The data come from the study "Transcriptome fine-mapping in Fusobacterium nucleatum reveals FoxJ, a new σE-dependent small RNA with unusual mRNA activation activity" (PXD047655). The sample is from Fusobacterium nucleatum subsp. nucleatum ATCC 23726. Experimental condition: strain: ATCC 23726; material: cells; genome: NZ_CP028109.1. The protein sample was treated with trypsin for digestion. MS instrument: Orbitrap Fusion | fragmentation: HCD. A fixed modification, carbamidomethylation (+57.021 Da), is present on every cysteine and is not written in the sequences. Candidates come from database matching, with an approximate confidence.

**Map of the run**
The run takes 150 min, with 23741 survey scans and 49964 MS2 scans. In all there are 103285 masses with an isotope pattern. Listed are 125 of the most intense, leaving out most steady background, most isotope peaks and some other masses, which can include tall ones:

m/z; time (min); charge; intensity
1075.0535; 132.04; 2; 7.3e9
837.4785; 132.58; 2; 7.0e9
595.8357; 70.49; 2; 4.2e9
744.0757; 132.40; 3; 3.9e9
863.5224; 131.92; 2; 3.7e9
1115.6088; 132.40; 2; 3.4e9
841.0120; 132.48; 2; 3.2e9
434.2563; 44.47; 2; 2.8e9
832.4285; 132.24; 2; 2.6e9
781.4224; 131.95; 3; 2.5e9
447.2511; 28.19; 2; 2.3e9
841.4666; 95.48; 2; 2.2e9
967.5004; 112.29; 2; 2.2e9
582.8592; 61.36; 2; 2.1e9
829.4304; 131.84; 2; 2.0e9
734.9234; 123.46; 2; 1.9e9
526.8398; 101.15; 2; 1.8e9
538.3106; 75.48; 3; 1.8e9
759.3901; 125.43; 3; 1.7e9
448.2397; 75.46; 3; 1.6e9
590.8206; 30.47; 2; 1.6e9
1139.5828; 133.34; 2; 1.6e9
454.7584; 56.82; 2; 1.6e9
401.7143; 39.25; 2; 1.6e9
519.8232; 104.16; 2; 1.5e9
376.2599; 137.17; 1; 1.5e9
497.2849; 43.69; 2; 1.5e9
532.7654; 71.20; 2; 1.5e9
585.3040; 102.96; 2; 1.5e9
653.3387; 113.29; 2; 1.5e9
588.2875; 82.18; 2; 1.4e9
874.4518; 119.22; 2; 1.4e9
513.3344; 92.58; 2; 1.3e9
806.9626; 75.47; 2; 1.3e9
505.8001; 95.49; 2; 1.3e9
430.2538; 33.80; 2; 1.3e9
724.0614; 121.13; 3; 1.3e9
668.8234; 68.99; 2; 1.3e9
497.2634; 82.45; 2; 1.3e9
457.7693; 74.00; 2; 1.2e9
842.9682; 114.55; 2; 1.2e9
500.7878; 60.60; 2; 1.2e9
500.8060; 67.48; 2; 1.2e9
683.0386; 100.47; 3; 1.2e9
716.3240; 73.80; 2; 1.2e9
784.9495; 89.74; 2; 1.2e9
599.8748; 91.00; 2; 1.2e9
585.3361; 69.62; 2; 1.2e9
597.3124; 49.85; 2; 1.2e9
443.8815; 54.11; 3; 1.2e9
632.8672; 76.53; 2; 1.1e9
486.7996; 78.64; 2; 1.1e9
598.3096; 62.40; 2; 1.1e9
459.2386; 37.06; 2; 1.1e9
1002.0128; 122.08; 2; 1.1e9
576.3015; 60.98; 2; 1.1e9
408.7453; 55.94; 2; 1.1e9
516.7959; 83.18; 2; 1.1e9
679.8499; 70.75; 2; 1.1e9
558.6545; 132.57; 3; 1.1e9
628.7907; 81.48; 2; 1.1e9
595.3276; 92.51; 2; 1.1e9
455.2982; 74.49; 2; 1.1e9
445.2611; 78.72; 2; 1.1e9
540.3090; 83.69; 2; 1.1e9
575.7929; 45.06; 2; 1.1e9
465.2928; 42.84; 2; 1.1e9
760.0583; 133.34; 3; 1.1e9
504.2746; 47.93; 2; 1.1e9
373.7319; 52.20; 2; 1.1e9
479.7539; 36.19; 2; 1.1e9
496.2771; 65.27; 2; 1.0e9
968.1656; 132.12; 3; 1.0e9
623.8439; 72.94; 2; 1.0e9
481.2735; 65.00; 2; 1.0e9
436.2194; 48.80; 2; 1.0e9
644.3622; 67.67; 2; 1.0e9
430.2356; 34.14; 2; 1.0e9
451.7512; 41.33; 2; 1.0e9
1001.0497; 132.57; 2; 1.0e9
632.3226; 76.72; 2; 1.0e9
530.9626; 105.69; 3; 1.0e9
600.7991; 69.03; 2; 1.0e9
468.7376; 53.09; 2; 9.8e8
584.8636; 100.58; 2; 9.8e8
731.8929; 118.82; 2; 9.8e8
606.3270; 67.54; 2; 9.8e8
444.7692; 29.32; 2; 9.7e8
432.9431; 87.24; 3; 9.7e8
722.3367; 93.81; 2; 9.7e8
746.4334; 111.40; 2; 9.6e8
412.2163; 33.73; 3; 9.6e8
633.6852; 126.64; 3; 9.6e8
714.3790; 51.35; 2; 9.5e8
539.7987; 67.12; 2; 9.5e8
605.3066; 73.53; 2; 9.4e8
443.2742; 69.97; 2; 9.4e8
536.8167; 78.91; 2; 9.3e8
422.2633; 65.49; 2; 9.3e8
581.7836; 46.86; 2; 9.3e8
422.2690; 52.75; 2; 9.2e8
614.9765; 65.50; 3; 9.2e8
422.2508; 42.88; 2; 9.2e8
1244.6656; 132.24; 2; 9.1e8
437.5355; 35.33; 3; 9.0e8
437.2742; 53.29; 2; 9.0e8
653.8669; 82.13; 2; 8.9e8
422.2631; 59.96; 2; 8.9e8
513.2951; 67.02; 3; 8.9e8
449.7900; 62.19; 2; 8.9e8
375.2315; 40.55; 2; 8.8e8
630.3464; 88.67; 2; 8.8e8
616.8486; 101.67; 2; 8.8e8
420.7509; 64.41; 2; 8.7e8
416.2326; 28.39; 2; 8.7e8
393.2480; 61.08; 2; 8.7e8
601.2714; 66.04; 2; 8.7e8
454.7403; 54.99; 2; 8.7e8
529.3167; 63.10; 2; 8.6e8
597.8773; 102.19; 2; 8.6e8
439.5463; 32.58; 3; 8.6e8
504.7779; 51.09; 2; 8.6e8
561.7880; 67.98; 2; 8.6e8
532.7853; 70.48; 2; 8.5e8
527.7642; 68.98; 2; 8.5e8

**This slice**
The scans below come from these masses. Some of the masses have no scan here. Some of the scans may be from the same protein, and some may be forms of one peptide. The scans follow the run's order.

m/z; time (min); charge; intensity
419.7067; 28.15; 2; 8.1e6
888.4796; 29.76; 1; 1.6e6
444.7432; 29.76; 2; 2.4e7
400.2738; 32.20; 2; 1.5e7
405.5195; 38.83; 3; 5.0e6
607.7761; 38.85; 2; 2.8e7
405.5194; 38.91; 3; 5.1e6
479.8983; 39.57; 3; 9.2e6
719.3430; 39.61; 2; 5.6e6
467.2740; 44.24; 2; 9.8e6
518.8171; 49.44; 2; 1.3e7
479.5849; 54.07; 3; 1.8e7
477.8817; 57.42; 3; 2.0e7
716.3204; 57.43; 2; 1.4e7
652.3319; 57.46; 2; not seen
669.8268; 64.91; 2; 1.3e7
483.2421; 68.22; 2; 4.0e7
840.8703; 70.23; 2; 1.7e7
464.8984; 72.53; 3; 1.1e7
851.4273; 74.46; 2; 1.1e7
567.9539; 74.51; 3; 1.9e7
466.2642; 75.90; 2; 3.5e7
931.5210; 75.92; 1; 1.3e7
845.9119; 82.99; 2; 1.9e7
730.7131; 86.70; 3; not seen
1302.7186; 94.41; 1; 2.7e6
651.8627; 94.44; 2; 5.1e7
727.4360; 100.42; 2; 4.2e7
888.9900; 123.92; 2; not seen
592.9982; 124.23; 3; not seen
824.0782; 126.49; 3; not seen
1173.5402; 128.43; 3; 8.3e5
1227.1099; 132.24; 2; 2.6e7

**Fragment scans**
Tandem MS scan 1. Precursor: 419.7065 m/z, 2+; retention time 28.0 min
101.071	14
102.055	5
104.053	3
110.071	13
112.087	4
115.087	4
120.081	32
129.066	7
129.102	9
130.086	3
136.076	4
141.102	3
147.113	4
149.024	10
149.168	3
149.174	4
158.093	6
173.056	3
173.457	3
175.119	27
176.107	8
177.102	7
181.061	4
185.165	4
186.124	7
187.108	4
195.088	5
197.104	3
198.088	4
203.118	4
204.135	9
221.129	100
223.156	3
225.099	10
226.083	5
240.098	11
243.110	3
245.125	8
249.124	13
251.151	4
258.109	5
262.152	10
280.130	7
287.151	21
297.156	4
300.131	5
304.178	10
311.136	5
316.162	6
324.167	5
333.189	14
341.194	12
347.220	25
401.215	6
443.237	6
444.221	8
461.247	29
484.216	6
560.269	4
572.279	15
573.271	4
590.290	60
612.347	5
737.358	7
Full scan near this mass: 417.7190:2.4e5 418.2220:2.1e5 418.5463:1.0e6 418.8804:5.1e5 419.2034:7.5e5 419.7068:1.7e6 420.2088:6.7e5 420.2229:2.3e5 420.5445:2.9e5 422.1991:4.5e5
Putative peptide: TFEQASR - 0.99
Source protein: Anaerobic ribonucleoside-triphosphate reductase (nrdD, D5RA83)
Fragment ions:
Q immonium: 101.071
E immonium: 102.055
R-NH3 immonium: 112.087
F immonium: 120.081
y1-NH3: 158.093
y1: 175.119
a2: 221.129
int(EQ-H2O): 240.098
y2-NH3: 245.125
b2: 249.124
int(EQ): 258.109
y2: 262.152
y3-NH3: 316.162
y3: 333.189
y4-H2O: 443.237
y4-NH3: 444.221
y4: 461.247
y5-H2O: 572.279
y5: 590.290
y6: 737.358

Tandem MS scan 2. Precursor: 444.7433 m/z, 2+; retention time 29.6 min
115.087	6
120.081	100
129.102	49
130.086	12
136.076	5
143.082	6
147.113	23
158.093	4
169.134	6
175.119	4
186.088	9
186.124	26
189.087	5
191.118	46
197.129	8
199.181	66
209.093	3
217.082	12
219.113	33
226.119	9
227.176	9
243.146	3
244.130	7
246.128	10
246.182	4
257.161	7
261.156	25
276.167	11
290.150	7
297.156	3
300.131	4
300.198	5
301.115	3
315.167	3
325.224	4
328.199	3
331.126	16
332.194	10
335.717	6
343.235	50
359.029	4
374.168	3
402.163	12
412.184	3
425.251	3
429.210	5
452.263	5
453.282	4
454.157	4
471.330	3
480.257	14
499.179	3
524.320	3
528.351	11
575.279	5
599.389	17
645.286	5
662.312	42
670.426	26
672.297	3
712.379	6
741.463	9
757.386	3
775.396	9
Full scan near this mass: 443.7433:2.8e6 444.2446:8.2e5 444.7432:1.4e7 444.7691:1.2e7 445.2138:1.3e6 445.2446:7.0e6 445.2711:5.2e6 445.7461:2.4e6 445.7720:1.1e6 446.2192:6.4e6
Putative peptide: LLSENANK - 0.95
Source protein: Anaerobic ribonucleoside-triphosphate reductase (nrdD, D5RA83)
Fragment ions:
y1-H2O: 129.102
y1-NH3: 130.086
y1: 147.113
a2: 199.181
b2: 227.176
y2-H2O: 243.146
y2-NH3: 244.130
y2: 261.156
int(NAN): 300.131
y3-NH3: 315.167
int(SEN): 331.126
y3: 332.194
int(SENA): 402.163
y4-NH3: 429.210
y5: 575.279
y6-NH3: 645.286
y6: 662.312
y7-H2O: 757.386
y7: 775.396
Looks chimeric with: FAAAGKPVK (2+), giving b2 219.113, y2 246.182, b3 290.150, y3 343.235, y4 471.330, y5 528.351, y6 599.389, y7 670.426, y8 741.463

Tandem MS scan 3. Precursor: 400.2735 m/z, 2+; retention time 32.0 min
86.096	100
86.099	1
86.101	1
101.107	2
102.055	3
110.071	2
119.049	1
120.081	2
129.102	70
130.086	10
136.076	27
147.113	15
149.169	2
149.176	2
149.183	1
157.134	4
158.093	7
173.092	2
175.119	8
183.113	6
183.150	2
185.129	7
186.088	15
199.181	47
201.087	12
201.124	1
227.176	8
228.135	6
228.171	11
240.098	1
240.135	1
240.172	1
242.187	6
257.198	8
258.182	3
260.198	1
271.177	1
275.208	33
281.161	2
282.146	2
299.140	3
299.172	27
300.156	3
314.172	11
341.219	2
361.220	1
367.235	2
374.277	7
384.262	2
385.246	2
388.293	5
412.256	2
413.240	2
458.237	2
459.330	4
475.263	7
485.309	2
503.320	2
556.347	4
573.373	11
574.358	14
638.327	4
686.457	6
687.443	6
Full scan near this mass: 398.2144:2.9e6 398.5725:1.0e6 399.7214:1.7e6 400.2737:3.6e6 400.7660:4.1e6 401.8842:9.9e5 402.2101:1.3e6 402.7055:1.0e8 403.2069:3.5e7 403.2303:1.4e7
Putative peptide: IINAIKK - 0.99
Source protein: Anaerobic ribonucleoside-triphosphate reductase (nrdD, D5RA83)
Fragment ions:
L/I immonium: 86.096
K immonium: 101.107
y1-H2O: 129.102
y1-NH3: 130.086
y1: 147.113
int(AI-CO): 157.134
int(NA-CO): 158.093
int(AI): 185.129
int(NA): 186.088
a2: 199.181
b2: 227.176
int(IN): 228.135
int(IK): 242.187
y2-H2O: 257.198
y2-NH3: 258.182
y2: 275.208
int(INA): 299.172
b3: 341.219
a4: 384.262
y3: 388.293
b4: 412.256
y4: 459.330
y5-NH3: 556.347
y5: 573.373
y6: 686.457
Looks chimeric with: ILAEVKK (2+), giving y3 374.277, y4 503.320, y5 574.358, y6 687.443

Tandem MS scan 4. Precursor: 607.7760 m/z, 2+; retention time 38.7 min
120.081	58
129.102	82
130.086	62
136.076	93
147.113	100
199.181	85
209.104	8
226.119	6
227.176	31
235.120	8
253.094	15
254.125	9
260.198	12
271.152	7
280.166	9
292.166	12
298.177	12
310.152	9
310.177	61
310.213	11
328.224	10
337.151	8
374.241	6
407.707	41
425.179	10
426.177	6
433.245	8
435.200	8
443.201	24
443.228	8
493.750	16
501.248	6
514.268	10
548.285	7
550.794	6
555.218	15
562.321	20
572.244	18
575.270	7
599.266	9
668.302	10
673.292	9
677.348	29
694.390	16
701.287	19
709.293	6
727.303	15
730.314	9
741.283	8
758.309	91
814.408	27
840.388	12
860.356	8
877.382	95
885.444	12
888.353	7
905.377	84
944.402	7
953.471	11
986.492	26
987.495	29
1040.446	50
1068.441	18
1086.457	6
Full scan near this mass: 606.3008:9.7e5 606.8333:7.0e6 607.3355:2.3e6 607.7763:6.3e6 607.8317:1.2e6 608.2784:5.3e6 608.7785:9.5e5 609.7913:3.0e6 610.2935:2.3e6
Putative peptide: NRGDEEGFYK - 0.99
Source protein: Anaerobic ribonucleoside-triphosphate reductase (nrdD, D5RA83)
Fragment ions:
F immonium: 120.081
y1-H2O: 129.102
y1-NH3: 130.086
Y immonium: 136.076
y1: 147.113
b2-NH3: 254.125
b2: 271.152
y2-H2O: 292.166
y2: 310.177
b4-NH3: 426.177
b4: 443.201
y4: 514.268
b5-NH3: 555.218
b5: 572.244
p-NH3^2: 599.266
a6: 673.292
b6: 701.287
a7: 730.314
b7-NH3: 741.283
b7: 758.309
a8: 877.382
b8-NH3: 888.353
b8: 905.377
y8: 944.402
a9: 1040.446
b9: 1068.441
Looks chimeric with: LITAHDSTNIK (2+), giving b2 227.176, y2 260.198, b3 328.224, y3 374.241, y5 562.321, y6 677.348, y7 814.408, y8 885.444, b9 953.471, y9 986.492

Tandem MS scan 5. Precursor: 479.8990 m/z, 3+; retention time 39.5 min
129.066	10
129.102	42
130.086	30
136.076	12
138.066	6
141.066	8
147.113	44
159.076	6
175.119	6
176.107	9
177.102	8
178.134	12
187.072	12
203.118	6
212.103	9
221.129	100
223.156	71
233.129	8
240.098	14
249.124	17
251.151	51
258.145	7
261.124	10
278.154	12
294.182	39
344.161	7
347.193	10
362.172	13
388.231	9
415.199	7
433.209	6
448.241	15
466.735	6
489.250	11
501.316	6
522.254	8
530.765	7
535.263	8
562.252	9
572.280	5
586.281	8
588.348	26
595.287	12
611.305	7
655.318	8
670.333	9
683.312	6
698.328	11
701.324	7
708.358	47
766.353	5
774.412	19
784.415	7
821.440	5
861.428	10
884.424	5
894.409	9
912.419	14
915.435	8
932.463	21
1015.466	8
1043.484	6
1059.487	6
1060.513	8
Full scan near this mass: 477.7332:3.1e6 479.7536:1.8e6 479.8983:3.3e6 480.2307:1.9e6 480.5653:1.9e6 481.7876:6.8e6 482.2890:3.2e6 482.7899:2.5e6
Compared with scan 1, the neutral mass is about 599.28 Da heavier. Recurring here: scan 1's b2. Moved by the same mass: scan 1's y2 to 861.428 (y7 here), y3 to 932.463 (y8 here), y4 to 1060.513 (y9 here).
Putative peptide: TFEQASREPNMK - 0.99
Source protein: Anaerobic ribonucleoside-triphosphate reductase (nrdD, D5RA83)
Fragment ions:
y1-H2O: 129.102
y1-NH3: 130.086
y1: 147.113
a2: 221.129
b2: 249.124
y2-NH3: 261.124
y2: 278.154
y8^2: 466.735
y4: 489.250
y9-NH3^2: 522.254
y9^2: 530.765
y10-H2O^2: 586.281
y10^2: 595.287
y7: 861.428
y8-NH3: 915.435
y8: 932.463
y9: 1060.513
Looks chimeric with: HLPYTAEK (2+), giving b2 251.151, y3 347.193, y4 448.241, y5 611.305, y6 708.358, y7 821.440

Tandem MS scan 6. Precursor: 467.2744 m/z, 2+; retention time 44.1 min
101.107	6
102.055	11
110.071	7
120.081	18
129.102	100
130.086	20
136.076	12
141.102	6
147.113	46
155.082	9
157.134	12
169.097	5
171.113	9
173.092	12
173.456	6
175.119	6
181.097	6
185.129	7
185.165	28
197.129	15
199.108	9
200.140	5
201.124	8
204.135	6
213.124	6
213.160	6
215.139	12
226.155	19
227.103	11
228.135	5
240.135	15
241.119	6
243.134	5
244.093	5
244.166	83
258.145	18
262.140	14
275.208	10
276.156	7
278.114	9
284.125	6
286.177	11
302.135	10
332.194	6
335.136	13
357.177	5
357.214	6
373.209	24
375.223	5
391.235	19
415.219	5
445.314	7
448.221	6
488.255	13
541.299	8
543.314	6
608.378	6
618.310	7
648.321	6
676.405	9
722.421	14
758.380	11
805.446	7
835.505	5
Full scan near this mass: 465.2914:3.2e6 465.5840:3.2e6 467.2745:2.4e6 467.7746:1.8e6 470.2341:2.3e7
Putative peptide: KETAIFPK - 0.99
Source protein: Anaerobic ribonucleoside-triphosphate reductase (nrdD, D5RA83)
Fragment ions:
a1: 101.107
E immonium: 102.055
F immonium: 120.081
y1-H2O: 129.102
y1-NH3: 130.086
y1: 147.113
y2-H2O: 226.155
b2-H2O: 240.135
b2-NH3: 241.119
y2: 244.166
b2: 258.145
int(ETA-H2O): 284.125
int(TAI): 286.177
int(ETA): 302.135
y3: 391.235
int(ETAI): 415.219
b5: 543.314
y6: 676.405
y7: 805.446
Looks chimeric with: VLNYGLKK (2+), giving b2 213.160, y2 275.208, y4 445.314, y5 608.378, y6 722.421, y7 835.505

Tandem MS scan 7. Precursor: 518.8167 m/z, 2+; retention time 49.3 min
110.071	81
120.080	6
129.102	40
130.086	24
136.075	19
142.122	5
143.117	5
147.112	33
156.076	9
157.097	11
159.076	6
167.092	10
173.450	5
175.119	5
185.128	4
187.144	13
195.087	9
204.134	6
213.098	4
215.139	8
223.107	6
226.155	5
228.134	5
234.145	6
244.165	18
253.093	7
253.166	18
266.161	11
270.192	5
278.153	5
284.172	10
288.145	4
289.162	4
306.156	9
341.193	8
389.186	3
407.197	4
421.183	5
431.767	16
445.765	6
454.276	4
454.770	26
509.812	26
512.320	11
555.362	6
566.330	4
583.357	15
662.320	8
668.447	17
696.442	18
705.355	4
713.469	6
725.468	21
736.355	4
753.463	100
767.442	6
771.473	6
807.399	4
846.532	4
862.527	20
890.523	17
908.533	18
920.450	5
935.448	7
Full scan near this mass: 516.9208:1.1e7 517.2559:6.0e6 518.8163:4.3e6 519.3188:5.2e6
Putative peptide: LRLEALGHK - 0.99
Source protein: Anaerobic ribonucleoside-triphosphate reductase (nrdD, D5RA83)
Fragment ions:
H immonium: 110.071
y1-H2O: 129.102
y1-NH3: 130.086
y1: 147.112
int(GH-CO): 167.092
int(AL): 185.128
int(GH): 195.087
b2-NH3: 253.166
y2-H2O: 266.161
b2: 270.192
y2: 284.172
y3: 341.193
b8^2: 445.765
y4: 454.276
p-H2O^2: 509.812
b4: 512.320
a5: 555.362
b5-NH3: 566.330
b5: 583.357
a6: 668.447
b6: 696.442
a7: 725.468
b7: 753.463
y7: 767.442
a8: 862.527
b8: 890.523

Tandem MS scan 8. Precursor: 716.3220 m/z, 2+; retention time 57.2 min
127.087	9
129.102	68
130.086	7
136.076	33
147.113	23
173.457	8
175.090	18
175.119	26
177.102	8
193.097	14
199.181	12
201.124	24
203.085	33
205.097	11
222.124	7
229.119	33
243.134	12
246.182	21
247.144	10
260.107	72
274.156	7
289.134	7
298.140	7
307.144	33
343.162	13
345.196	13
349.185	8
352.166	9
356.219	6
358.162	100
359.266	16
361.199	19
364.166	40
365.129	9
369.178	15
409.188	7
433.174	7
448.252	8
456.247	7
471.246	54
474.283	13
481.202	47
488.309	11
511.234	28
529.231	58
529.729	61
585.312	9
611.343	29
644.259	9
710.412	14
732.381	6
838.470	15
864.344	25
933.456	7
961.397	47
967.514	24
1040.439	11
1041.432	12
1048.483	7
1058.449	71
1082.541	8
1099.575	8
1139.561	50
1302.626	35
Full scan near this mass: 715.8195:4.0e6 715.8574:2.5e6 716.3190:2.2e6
Putative peptide: GYYDNSFHVSSR - 0.90; alternatively AMGLPPGYDGHCR picked at isotope +1 - 0.05
Source protein: Anaerobic ribonucleoside-triphosphate reductase (nrdD, D5RA83)
Fragment ions (first sequence):
Y immonium: 136.076
y1: 175.119
a2: 193.097
y3: 349.185
y4: 448.252
y5: 585.312
y6: 732.381
y8: 933.456
y9: 1048.483
Looks chimeric with: KYGDEQVHIWR (2+), giving y2 361.199, y3 474.283, y4 611.343, y5 710.412, y6 838.470, y7 967.514, y8 1082.541, y9 1139.561, y10 1302.626

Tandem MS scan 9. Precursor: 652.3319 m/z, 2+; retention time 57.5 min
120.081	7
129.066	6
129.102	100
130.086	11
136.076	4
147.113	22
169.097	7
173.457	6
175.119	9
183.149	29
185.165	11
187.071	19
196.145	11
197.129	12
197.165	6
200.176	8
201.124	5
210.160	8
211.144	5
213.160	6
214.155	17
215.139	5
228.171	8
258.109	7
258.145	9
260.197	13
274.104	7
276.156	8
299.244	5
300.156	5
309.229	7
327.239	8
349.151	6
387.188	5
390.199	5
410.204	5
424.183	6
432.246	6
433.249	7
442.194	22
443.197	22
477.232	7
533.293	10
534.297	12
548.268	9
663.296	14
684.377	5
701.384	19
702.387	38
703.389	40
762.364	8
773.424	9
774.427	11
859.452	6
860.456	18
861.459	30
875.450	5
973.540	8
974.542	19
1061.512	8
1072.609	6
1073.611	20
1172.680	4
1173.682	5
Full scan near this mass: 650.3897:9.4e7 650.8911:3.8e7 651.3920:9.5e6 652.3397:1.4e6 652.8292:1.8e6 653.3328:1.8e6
Putative peptide: QIGELVDASNEK picked at isotope +1 - 0.99
Source protein: Anaerobic ribonucleoside-triphosphate reductase (nrdD, D5RA83)
Fragment ions:
y1-H2O: 129.102
y1-NH3: 130.086
y1: 147.113
a2: 214.155
y2-H2O: 258.145
y2: 276.156
y3: 390.199
b4-H2O: 410.204
y4: 477.232
y5: 548.268
y6: 663.296
y7: 762.364
y8: 875.450
y10: 1061.512

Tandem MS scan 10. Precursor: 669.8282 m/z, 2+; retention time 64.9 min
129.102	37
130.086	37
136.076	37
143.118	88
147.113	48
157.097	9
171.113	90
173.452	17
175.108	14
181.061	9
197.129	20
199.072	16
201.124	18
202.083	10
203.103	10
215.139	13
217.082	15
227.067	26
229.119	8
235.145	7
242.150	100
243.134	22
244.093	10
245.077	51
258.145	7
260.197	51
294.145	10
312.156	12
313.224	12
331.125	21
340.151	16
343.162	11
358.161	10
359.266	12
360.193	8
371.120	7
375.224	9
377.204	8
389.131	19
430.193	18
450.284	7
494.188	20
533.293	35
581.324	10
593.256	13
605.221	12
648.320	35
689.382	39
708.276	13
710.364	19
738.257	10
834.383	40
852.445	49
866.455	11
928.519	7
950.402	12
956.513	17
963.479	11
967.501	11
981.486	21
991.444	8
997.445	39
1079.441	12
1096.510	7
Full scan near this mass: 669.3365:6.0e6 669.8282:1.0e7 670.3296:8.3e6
Putative peptide: EDLEYSNEVIK - 0.99
Source protein: Anaerobic ribonucleoside-triphosphate reductase (nrdD, D5RA83)
Fragment ions:
y1-H2O: 129.102
y1-NH3: 130.086
Y immonium: 136.076
y1: 147.113
a2: 217.082
b2-H2O: 227.067
b2: 245.077
y2: 260.197
int(SNE): 331.125
b3-H2O: 340.151
int(NEV): 343.162
b3: 358.161
y3: 359.266
int(SNEV): 430.193
int(EYSN): 494.188
y6: 689.382
y7: 852.445
y8-H2O: 963.479
y8: 981.486

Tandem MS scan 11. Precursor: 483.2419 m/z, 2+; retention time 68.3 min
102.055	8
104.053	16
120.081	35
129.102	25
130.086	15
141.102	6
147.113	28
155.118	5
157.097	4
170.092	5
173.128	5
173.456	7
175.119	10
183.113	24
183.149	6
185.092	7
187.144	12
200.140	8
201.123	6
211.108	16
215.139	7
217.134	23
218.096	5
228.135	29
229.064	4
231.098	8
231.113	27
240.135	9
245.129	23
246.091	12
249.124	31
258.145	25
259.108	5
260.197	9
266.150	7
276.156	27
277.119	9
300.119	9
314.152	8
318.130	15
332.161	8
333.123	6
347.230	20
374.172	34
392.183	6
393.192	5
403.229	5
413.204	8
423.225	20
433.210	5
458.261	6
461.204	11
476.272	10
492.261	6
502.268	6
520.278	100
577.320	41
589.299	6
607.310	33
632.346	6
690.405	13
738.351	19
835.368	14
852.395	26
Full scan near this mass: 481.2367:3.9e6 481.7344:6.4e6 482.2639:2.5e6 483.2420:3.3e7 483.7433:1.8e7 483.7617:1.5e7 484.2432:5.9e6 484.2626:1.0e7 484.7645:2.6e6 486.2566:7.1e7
Putative peptide: INMSPFEK - 0.99
Source protein: Anaerobic ribonucleoside-triphosphate reductase (nrdD, D5RA83)
Fragment ions:
E immonium: 102.055
M immonium: 104.053
F immonium: 120.081
y1-H2O: 129.102
y1-NH3: 130.086
y1: 147.113
int(SP-CO): 157.097
int(SP): 185.092
a2: 200.140
b2-NH3: 211.108
int(PF-CO): 217.134
int(NM-CO): 218.096
b2: 228.135
int(PF): 245.129
int(NM): 246.091
y2-H2O: 258.145
y2: 276.156
int(SPF-H2O): 314.152
int(SPF): 332.161
int(NMS): 333.123
int(PFE): 374.172
y3: 423.225
int(SPFE): 461.204
y4-H2O: 502.268
y4: 520.278
y5-H2O: 589.299
y5: 607.310
y6: 738.351
y7-NH3: 835.368
y7: 852.395
Looks chimeric with: EFITESLK (2+), giving y2 260.197, b2 277.119, y3 347.230, y4 476.272, y5 577.320, y6 690.405

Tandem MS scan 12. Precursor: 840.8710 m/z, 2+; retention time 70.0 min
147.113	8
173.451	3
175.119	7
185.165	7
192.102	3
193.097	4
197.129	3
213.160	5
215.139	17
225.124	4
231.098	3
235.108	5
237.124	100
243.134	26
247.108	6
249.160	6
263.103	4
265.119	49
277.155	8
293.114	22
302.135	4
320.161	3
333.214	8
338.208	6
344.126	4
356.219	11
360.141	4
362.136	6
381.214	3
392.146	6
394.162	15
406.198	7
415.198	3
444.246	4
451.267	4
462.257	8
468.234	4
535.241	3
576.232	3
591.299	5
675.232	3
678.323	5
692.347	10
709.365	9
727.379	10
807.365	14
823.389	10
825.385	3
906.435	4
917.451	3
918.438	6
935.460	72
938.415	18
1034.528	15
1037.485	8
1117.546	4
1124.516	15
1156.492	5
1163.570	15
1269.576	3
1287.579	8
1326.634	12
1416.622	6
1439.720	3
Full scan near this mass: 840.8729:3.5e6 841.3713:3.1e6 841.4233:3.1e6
Putative peptide: TYEYSVDMTEESVK - 0.99
Source protein: Anaerobic ribonucleoside-triphosphate reductase (nrdD, D5RA83)
Fragment ions:
y1: 147.113
int(TE): 231.098
a2: 237.124
b2-H2O: 247.108
b2: 265.119
int(YE): 293.114
int(SVD): 302.135
y3: 333.214
int(MTE-H2O): 344.126
int(TEE): 360.141
int(MTE): 362.136
b3: 394.162
y4-H2O: 444.246
y4: 462.257
y5: 591.299
y6: 692.347
y7: 823.389
y8: 938.415
y9: 1037.485
y10: 1124.516
y11-H2O: 1269.576
y11: 1287.579
y12: 1416.622
Looks chimeric with: ELLYEVPEGGRYEK (2+), giving b2 243.134, b3 356.219, y6 709.365, y8 935.460, y9 1034.528, y10 1163.570, y11 1326.634, y12 1439.720

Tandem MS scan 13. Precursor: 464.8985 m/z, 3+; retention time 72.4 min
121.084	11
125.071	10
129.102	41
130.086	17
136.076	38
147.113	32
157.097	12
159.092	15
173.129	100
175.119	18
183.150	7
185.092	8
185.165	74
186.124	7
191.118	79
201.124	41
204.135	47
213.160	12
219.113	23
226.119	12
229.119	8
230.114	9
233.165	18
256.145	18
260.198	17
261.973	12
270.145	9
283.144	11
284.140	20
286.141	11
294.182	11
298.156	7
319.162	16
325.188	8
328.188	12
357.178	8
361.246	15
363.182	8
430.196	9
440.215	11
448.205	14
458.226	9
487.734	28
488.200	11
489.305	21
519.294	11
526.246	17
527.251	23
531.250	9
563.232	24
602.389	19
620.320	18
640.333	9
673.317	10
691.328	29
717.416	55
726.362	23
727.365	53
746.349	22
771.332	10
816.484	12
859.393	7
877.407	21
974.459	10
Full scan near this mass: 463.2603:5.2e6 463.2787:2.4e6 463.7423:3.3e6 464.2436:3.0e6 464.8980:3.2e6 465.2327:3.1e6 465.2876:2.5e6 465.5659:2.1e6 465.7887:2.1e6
Putative peptide: AFLSPWKDEN(+0.98)GK - 0.99
Source protein: Anaerobic ribonucleoside-triphosphate reductase (nrdD, D5RA83)
Fragment ions:
y1-H2O: 129.102
y1-NH3: 130.086
y1: 147.113
W immonium: 159.092
y2-H2O: 186.124
a2: 191.118
y2: 204.135
b2: 219.113
y3: 319.162
y4-H2O: 430.196
y4: 448.205
y8^2: 487.734
int(KDEN(+0.98)): 488.200
y9^2: 531.250
y5: 563.232
y6-H2O: 673.317
y6: 691.328
int(PWKDEN(+0.98)): 771.332
y7-H2O: 859.393
y7: 877.407
y8: 974.459

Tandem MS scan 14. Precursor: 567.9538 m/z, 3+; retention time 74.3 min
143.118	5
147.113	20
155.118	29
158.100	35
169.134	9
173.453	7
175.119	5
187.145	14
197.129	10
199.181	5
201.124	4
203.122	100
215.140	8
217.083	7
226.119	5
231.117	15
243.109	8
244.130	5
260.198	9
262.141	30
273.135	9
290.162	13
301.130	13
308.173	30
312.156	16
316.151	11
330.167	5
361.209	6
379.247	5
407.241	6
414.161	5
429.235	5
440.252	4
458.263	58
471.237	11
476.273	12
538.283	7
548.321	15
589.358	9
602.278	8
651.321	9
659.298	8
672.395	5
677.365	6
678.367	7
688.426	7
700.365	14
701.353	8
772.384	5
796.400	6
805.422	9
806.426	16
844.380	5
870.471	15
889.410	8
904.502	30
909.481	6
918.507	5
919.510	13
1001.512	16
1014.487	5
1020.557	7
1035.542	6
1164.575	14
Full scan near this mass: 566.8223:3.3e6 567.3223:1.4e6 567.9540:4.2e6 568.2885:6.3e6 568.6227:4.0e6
Putative peptide: MVGIHYMGINQPVDK - 0.99
Source protein: Anaerobic ribonucleoside-triphosphate reductase (nrdD, D5RA83)
Fragment ions:
y1: 147.113
int(PV-CO): 169.134
int(PV): 197.129
a2: 203.122
int(QP): 226.119
b2: 231.117
int(NQ): 243.109
y2-H2O: 244.130
y2: 262.141
int(HY-CO): 273.135
int(HY): 301.130
int(GIH): 308.173
int(PVD): 312.156
y3: 361.209
int(VGIH): 407.241
y4-H2O: 440.252
y4: 458.263
int(GIHY): 471.237
b5: 538.283
y11^2: 651.321
y6: 700.365
b6: 701.353
y8: 870.471
b8: 889.410
y9: 1001.512
y10: 1164.575
Looks chimeric with: ITIQEPYIR (2+), giving y1 175.119, b2 215.140, y4 548.321, y5 677.365, y6 805.422, y7 918.507

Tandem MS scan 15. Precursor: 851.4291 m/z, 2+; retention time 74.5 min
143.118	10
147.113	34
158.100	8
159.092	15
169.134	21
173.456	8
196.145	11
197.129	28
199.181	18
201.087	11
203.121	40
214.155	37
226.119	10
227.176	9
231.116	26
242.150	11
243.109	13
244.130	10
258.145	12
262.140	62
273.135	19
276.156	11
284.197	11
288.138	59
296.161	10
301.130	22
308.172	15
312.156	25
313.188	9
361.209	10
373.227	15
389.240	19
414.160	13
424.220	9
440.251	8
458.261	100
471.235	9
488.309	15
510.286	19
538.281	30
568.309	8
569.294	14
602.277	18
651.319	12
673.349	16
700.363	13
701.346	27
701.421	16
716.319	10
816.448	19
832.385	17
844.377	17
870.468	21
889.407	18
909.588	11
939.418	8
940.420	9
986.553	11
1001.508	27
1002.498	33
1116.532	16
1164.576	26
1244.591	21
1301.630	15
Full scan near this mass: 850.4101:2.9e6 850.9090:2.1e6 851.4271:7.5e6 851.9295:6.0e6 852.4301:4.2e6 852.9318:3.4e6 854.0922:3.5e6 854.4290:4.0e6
The same neutral mass as scan 14, at another charge and at about the same time. Recurring here: that scan's y2, y3, y4, y6, y8, y9, y10 and y11^2.
Putative peptide: MVGIHYMGINQPVDK - 0.99
Source protein: Anaerobic ribonucleoside-triphosphate reductase (nrdD, D5RA83)
Fragment ions:
y1: 147.113
int(PV-CO): 169.134
int(PV): 197.129
a2: 203.121
int(QP): 226.119
b2: 231.116
int(NQ): 243.109
y2-H2O: 244.130
y2: 262.140
int(HY-CO): 273.135
b3: 288.138
int(HY): 301.130
int(GIH): 308.172
int(PVD): 312.156
y3: 361.209
y4-H2O: 440.251
y4: 458.261
int(GIHY): 471.235
a5: 510.286
b5: 538.281
y5-H2O: 568.309
y5-NH3: 569.294
y11^2: 651.319
a6: 673.349
y6: 700.363
b6: 701.346
b7: 832.385
y8: 870.468
b8: 889.407
y9: 1001.508
b9: 1002.498
b10: 1116.532
y10: 1164.576
b11: 1244.591
y11: 1301.630

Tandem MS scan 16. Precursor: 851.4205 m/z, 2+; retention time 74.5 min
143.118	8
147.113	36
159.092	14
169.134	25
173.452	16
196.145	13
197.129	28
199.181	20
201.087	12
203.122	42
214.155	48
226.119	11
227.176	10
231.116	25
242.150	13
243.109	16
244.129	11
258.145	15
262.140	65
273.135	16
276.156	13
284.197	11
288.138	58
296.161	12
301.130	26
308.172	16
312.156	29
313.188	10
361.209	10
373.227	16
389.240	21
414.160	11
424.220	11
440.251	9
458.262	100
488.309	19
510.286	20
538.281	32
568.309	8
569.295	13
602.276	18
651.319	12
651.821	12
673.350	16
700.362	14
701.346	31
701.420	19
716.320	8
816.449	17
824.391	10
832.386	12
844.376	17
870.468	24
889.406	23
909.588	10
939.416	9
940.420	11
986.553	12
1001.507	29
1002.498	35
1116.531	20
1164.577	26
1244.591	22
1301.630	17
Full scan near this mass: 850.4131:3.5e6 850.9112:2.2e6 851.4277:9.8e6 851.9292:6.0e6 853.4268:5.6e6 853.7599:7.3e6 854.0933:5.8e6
Same neutral mass as scan 14, at another charge and at about the same time. The peaks in common include scan 14's y2, y3, y4, y6, y8, y9, y10 and y11^2.
Putative peptide: MVGIHYMGINQPVDK - 0.90
Source protein: Anaerobic ribonucleoside-triphosphate reductase (nrdD, D5RA83)
Fragment ions:
y1: 147.113
int(PV-CO): 169.134
int(PV): 197.129
a2: 203.122
int(QP): 226.119
b2: 231.116
int(NQ): 243.109
y2-H2O: 244.129
y2: 262.140
int(HY-CO): 273.135
b3: 288.138
int(HY): 301.130
int(GIH): 308.172
int(PVD): 312.156
y3: 361.209
y4-H2O: 440.251
y4: 458.262
a5: 510.286
b5: 538.281
y5-H2O: 568.309
y5-NH3: 569.295
y11^2: 651.319
y11^2 13C: 651.821
a6: 673.350
y6: 700.362
b6: 701.346
b7: 832.386
y8: 870.468
b8: 889.406
y9: 1001.507
b9: 1002.498
b10: 1116.531
y10: 1164.577
b11: 1244.591
y11: 1301.630

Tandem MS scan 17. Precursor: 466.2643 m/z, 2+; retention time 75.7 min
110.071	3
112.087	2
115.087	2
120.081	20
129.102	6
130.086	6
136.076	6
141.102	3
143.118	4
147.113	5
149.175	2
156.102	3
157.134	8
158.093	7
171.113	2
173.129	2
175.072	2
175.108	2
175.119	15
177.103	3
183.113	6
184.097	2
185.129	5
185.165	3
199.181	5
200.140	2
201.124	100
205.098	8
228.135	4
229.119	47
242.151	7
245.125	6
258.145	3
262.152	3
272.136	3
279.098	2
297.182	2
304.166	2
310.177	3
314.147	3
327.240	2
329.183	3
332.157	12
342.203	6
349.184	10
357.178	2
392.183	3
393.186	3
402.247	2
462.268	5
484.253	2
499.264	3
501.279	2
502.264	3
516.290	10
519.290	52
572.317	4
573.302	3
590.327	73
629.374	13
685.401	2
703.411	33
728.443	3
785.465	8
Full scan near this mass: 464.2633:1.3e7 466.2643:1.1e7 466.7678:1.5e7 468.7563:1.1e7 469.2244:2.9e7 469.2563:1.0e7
Putative peptide: DLLAGISSR - 0.99
Source protein: Anaerobic ribonucleoside-triphosphate reductase (nrdD, D5RA83)
Fragment ions:
R-NH3 immonium: 112.087
int(GI-CO): 143.118
int(LA-CO): 157.134
y1-NH3: 158.093
int(GI): 171.113
int(SS): 175.072
y1: 175.119
int(LA): 185.129
a2: 201.124
b2: 229.119
int(LAG): 242.151
y2-NH3: 245.125
int(GIS): 258.145
y2: 262.152
int(AGIS): 329.183
y3-NH3: 332.157
b3: 342.203
y3: 349.184
y4: 462.268
y5-H2O: 501.279
y5-NH3: 502.264
y5: 519.290
y6-H2O: 572.317
y6-NH3: 573.302
y6: 590.327
y7-H2O: 685.401
y7: 703.411

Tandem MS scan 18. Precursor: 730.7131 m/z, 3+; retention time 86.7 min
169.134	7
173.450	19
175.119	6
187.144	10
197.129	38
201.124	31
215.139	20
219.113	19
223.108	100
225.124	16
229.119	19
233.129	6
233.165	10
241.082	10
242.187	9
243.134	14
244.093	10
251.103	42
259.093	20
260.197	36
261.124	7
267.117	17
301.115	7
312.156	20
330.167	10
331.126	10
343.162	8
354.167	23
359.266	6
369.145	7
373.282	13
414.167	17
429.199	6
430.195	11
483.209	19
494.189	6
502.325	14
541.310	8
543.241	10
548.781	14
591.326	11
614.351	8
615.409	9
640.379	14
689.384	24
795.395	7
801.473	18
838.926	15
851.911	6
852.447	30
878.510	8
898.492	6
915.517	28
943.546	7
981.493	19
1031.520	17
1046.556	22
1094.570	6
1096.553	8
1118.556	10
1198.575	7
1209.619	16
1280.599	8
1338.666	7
Against scan 10, the neutral mass is about 851.48 Da heavier. Shared peaks include scan 10's y2, y3, y6, y7 and y8. Shifted by that mass: that scan's b2 to 1096.553 (b9 here).
Putative peptide: (-17.03)-QIEELKKEDLEYSNEVIK - 0.99
Source protein: Anaerobic ribonucleoside-triphosphate reductase (nrdD, D5RA83)
Fragment ions:
a2: 197.129
b2: 225.124
y2-H2O: 242.187
y2: 260.197
int(SNE): 331.126
int(NEV): 343.162
b3: 354.167
y3: 359.266
int(SNEV): 430.195
b4: 483.209
int(EYSN): 494.189
b9^2: 548.781
y6: 689.384
b14^2: 851.911
y7: 852.447
y8: 981.493
y9: 1094.570
b9: 1096.553

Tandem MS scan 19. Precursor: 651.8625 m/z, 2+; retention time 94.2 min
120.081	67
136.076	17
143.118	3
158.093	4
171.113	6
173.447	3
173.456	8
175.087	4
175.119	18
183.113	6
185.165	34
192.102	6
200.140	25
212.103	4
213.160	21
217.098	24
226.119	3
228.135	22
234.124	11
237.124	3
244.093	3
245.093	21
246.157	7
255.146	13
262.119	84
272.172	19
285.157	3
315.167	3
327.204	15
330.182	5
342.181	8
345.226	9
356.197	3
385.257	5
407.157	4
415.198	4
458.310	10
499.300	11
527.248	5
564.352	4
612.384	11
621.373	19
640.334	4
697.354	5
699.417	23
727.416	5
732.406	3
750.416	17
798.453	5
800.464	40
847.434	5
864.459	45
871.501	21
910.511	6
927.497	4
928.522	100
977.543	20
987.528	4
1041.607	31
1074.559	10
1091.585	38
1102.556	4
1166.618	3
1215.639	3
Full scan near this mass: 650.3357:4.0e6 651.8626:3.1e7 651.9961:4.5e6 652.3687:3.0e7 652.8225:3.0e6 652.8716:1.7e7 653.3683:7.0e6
Putative peptide: FNIGATSINLPR - 0.99
Source protein: Anaerobic ribonucleoside-triphosphate reductase (nrdD, D5RA83)
Fragment ions:
F immonium: 120.081
int(IG-CO): 143.118
y1-NH3: 158.093
int(IG): 171.113
y1: 175.119
int(NI-CO): 200.140
int(NI): 228.135
a2: 234.124
b2-NH3: 245.093
y2-NH3: 255.146
b2: 262.119
y2: 272.172
int(NIG): 285.157
int(SIN): 315.167
y3: 385.257
b4-NH3: 415.198
y4: 499.300
y5: 612.384
y6: 699.417
y7: 800.464
y8: 871.501
y9-H2O: 910.511
y9: 928.522
y10: 1041.607
Looks chimeric with: VLNLNEYIVAR (2+), giving b2 213.160, y2 246.157, b3 327.204, y3 345.226, y4 458.310, y5 621.373, y6 750.416, y7 864.459, y8 977.543, y9 1091.585

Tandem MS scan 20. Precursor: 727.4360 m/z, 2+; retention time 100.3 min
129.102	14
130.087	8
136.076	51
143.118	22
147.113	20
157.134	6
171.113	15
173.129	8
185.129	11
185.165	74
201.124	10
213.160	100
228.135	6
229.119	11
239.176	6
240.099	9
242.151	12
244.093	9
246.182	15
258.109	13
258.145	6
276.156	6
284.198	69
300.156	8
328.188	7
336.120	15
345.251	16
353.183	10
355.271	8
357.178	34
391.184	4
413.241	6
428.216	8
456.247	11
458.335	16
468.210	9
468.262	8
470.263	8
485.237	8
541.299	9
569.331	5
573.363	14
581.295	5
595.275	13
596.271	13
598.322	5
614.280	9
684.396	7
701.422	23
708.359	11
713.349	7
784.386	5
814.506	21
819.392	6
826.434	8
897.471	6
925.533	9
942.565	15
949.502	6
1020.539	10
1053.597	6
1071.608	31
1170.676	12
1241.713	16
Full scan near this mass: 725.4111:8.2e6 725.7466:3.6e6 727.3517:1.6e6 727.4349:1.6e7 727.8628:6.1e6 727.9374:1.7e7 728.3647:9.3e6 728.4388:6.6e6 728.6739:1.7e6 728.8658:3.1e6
Putative peptide: VLAVEQIQDIVVK - 0.99
Source protein: Anaerobic ribonucleoside-triphosphate reductase (nrdD, D5RA83)
Fragment ions:
y1-H2O: 129.102
y1-NH3: 130.087
int(AV-CO): 143.118
y1: 147.113
int(LA-CO): 157.134
int(AV): 171.113
int(LA): 185.129
a2: 185.165
int(VE-CO): 201.124
b2: 213.160
int(VE): 229.119
int(EQ-H2O): 240.099
int(QI): 242.151
int(QD): 244.093
y2: 246.182
int(EQ): 258.109
b3: 284.198
int(AVE): 300.156
int(DIV): 328.188
y3: 345.251
int(VEQ): 357.178
int(LAVE): 413.241
int(AVEQ): 428.216
int(QDIV): 456.247
y4: 458.335
int(VEQI): 470.263
int(QIQD): 485.237
y5: 573.363
y6-NH3: 684.396
y6: 701.422
y7: 814.506
y8-NH3: 925.533
y8: 942.565
y9-H2O: 1053.597
y9: 1071.608
y10: 1170.676
y11: 1241.713
Looks chimeric with: DGYVALQLGFDEK (2+), giving y2 276.156, b3 336.120, y3 391.184, y5 595.275, y6 708.359, y8 949.502, y9 1020.539

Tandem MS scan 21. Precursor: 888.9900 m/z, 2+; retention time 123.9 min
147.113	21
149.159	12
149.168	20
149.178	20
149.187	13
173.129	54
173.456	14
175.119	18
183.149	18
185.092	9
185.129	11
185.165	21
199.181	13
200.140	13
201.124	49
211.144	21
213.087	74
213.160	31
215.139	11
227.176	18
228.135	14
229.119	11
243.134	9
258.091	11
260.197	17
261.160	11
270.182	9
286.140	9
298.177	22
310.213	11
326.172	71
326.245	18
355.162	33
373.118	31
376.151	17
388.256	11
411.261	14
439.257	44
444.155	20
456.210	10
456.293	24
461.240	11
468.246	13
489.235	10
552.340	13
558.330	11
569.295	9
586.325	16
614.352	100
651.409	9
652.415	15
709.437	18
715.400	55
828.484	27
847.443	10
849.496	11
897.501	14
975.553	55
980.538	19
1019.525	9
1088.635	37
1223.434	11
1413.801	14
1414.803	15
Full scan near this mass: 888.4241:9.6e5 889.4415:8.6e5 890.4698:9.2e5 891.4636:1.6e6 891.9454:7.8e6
Putative peptide: SIYPDILFITPEQLK - 0.99
Source protein: Anaerobic ribonucleoside-triphosphate reductase (nrdD, D5RA83)
Fragment ions:
y1: 147.113
a2: 173.129
b2: 201.124
y2: 260.197
int(PDI): 326.172
int(PEQ): 355.162
int(YPD): 376.151
y3: 388.256
int(PDIL): 439.257
int(TPEQ): 456.210
b4: 461.240
int(PEQL): 468.246
int(IYPD): 489.235
int(PDILF): 586.325
y5: 614.352
y6: 715.400
y7: 828.484
y8: 975.553
y9: 1088.635
y12: 1413.801
y12 13C: 1414.803

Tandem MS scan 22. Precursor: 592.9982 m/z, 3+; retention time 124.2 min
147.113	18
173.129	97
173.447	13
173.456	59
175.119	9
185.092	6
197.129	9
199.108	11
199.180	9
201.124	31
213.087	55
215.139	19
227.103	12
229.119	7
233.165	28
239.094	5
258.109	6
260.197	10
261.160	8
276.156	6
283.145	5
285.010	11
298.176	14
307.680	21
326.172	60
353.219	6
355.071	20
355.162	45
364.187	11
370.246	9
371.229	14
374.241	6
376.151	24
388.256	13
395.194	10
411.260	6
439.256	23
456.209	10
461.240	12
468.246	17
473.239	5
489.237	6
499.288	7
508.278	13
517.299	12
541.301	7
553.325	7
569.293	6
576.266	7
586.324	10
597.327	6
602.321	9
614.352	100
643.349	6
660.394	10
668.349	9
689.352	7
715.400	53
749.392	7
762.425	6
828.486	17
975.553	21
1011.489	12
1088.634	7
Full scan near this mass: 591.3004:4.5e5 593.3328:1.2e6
Same neutral mass as scan 21, at another charge and at about the same time. Recurring here: scan 21's y1, y2, y3, y5, y6, y7, y8 and y9.
Putative peptide: SIYPDILFITPEQLK - 0.99
Source protein: Anaerobic ribonucleoside-triphosphate reductase (nrdD, D5RA83)
Fragment ions:
y1: 147.113
a2: 173.129
int(PD-CO): 185.092
int(IT-H2O): 197.129
int(TP): 199.108
b2: 201.124
int(PD): 213.087
int(IT): 215.139
int(PE): 227.103
int(DI): 229.119
int(LF-CO): 233.165
int(EQ): 258.109
y2: 260.197
int(LF): 261.160
y5^2: 307.680
int(PDI): 326.172
int(PEQ): 355.162
b3: 364.187
y3-H2O: 370.246
y3-NH3: 371.229
int(YPD): 376.151
y3: 388.256
int(PDIL): 439.256
int(TPEQ): 456.209
b4: 461.240
int(PEQL): 468.246
int(IYPD): 489.237
y4-H2O: 499.288
y4: 517.299
b5: 576.266
int(PDILF): 586.324
y5-NH3: 597.327
y5: 614.352
b6: 689.352
y6: 715.400
y7: 828.486
y8: 975.553
y9: 1088.634

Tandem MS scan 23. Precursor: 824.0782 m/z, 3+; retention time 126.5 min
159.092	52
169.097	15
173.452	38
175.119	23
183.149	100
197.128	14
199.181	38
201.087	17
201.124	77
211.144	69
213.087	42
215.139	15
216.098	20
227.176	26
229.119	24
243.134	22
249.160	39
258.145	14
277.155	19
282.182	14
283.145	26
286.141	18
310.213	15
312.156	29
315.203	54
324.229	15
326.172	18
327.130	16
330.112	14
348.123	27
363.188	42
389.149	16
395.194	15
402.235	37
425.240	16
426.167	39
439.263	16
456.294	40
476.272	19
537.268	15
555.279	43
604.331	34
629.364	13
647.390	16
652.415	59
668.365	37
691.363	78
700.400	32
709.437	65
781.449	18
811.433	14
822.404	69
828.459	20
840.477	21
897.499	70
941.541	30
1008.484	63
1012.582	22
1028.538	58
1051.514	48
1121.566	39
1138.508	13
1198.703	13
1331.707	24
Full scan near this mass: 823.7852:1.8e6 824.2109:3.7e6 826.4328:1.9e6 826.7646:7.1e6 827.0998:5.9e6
Putative peptide: YLENTVAEM(+15.99)APILWMSGALSEK picked at isotope +1 - 0.90
Source protein: Anaerobic ribonucleoside-triphosphate reductase (nrdD, D5RA83)
Fragment ions:
W immonium: 159.092
int(SGA): 216.098
a2: 249.160
y2-H2O: 258.145
b2: 277.155
int(API): 282.182
int(PIL): 324.229
int(AEM(+15.99)-H2O): 330.112
int(AEM(+15.99)): 348.123
y3: 363.188
y4: 476.272
y6: 604.331
y7: 691.363
y8: 822.404
y9: 1008.484
y10: 1121.566
b10: 1138.508
y12: 1331.707

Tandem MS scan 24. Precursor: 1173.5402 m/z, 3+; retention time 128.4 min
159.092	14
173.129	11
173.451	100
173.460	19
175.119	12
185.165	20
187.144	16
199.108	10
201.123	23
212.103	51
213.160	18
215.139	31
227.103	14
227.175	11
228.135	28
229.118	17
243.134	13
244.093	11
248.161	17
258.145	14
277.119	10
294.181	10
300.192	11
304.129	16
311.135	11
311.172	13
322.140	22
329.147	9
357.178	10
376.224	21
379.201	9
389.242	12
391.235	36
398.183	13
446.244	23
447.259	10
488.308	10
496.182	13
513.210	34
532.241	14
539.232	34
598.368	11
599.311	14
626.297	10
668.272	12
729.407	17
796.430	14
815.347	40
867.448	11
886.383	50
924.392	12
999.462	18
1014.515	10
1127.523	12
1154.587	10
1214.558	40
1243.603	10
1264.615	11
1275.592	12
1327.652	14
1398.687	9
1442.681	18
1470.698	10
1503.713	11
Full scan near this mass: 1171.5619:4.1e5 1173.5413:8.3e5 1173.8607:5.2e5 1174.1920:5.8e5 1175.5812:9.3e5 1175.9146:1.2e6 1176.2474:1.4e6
Putative peptide: IVYAMCEGLNLNEGDPNWDISQLAFECMTK - 0.90
Source protein: Anaerobic ribonucleoside-triphosphate reductase (nrdD, D5RA83)
Fragment ions:
W immonium: 159.092
a2: 185.165
b2: 213.160
y2: 248.161
int(LNE): 357.178
b3: 376.224
y3: 379.201
int(PNW): 398.183
b4: 447.259
int(DPNW): 513.210
y4: 539.232
int(PNWDI): 626.297
y5: 668.272
y6: 815.347
y7: 886.383
b8: 924.392
y8: 999.462
y9: 1127.523
y10: 1214.558
b11: 1264.615
y11: 1327.652
y12: 1442.681

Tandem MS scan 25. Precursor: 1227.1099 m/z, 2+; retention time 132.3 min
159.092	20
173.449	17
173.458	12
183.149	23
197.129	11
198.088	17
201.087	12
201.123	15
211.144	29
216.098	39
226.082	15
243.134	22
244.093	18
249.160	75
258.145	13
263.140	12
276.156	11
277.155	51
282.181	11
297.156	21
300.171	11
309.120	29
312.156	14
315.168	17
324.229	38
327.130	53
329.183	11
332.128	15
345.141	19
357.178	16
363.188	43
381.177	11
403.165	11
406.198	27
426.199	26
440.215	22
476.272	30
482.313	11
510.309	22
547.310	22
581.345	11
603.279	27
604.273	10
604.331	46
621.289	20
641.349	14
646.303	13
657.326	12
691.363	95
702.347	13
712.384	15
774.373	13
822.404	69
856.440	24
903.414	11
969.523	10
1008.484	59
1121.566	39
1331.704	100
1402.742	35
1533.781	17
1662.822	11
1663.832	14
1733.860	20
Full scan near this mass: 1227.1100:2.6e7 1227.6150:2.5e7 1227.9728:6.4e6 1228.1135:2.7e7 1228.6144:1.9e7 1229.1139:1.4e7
Putative peptide: YLENTVAEMAPILWMSGALSEK - 0.99
Source protein: Anaerobic ribonucleoside-triphosphate reductase (nrdD, D5RA83)
Fragment ions:
W immonium: 159.092
int(PI-CO): 183.149
int(NT-H2O): 198.088
int(AE): 201.087
int(TV): 201.123
int(PI): 211.144
int(NT): 216.098
int(EN-H2O): 226.082
int(LE): 243.134
int(EN): 244.093
a2: 249.160
y2-H2O: 258.145
y2: 276.156
b2: 277.155
int(API): 282.181
int(NTV-H2O): 297.156
int(LW): 300.171
int(NTV): 315.168
int(PIL): 324.229
int(ENT-H2O): 327.130
int(SGAL): 329.183
int(AEM): 332.128
int(ENT): 345.141
int(LEN): 357.178
y3: 363.188
int(AEMA): 403.165
b3: 406.198
y4: 476.272
int(PILW): 510.309
y5: 547.310
b5-H2O: 603.279
y6: 604.331
b5: 621.289
int(PILWM): 641.349
y7: 691.363
b6-H2O: 702.347
b7-NH3: 774.373
y8: 822.404
b8-NH3: 903.414
y9: 1008.484
y10: 1121.566
y12: 1331.704
y13: 1402.742
y14: 1533.781
y15: 1662.822
y15 13C: 1663.832
y16: 1733.860

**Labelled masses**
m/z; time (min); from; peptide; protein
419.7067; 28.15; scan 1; TFEQASR; nrdD
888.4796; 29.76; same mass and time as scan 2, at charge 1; LLSENANK; nrdD
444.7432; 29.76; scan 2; LLSENANK; nrdD
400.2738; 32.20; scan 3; IINAIKK; nrdD
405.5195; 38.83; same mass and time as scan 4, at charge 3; NRGDEEGFYK; nrdD
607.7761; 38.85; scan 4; NRGDEEGFYK; nrdD
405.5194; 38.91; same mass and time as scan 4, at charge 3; NRGDEEGFYK; nrdD
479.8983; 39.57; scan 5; TFEQASREPNMK; nrdD
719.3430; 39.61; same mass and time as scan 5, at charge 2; TFEQASREPNMK; nrdD
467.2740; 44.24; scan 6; KETAIFPK; nrdD
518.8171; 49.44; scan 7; LRLEALGHK; nrdD
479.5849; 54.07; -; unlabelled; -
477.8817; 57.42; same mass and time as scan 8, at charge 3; GYYDNSFHVSSR; nrdD
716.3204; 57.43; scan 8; GYYDNSFHVSSR; nrdD
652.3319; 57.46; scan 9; QIGELVDASNEK picked at isotope +1; nrdD
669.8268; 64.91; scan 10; EDLEYSNEVIK; nrdD
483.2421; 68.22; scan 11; INMSPFEK; nrdD
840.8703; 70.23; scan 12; TYEYSVDMTEESVK; nrdD
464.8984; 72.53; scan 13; AFLSPWKDEN(+0.98)GK; nrdD
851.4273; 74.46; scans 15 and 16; MVGIHYMGINQPVDK; nrdD
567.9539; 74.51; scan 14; MVGIHYMGINQPVDK; nrdD
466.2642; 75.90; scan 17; DLLAGISSR; nrdD
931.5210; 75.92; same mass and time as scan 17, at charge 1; DLLAGISSR; nrdD
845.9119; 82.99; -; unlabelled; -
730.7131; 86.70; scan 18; (-17.03)-QIEELKKEDLEYSNEVIK; nrdD
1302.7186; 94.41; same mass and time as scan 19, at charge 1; FNIGATSINLPR; nrdD
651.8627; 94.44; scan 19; FNIGATSINLPR; nrdD
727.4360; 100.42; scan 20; VLAVEQIQDIVVK; nrdD
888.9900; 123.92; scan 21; SIYPDILFITPEQLK; nrdD
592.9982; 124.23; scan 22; SIYPDILFITPEQLK; nrdD
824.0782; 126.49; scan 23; YLENTVAEM(+15.99)APILWMSGALSEK picked at isotope +1; nrdD
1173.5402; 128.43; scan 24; IVYAMCEGLNLNEGDPNWDISQLAFECMTK; nrdD
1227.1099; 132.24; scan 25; YLENTVAEMAPILWMSGALSEK; nrdD

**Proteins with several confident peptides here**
- Scans 1, 2, 3, 4, 5, 6, 7, 8, 9, 10, 11, 12, 13, 14, 15, 16, 17, 18, 19, 20, 21, 22, 23, 24 and 25: 21 peptides of Anaerobic ribonucleoside-triphosphate reductase (nrdD, D5RA83). These scans cover residues 19-37, 53-65, 99-118, 128-136, 255-272, 278-291, 345-397, 409-420, 427-438, 443-452, 471-492, 592-620 and 651-665 of its 728 residues.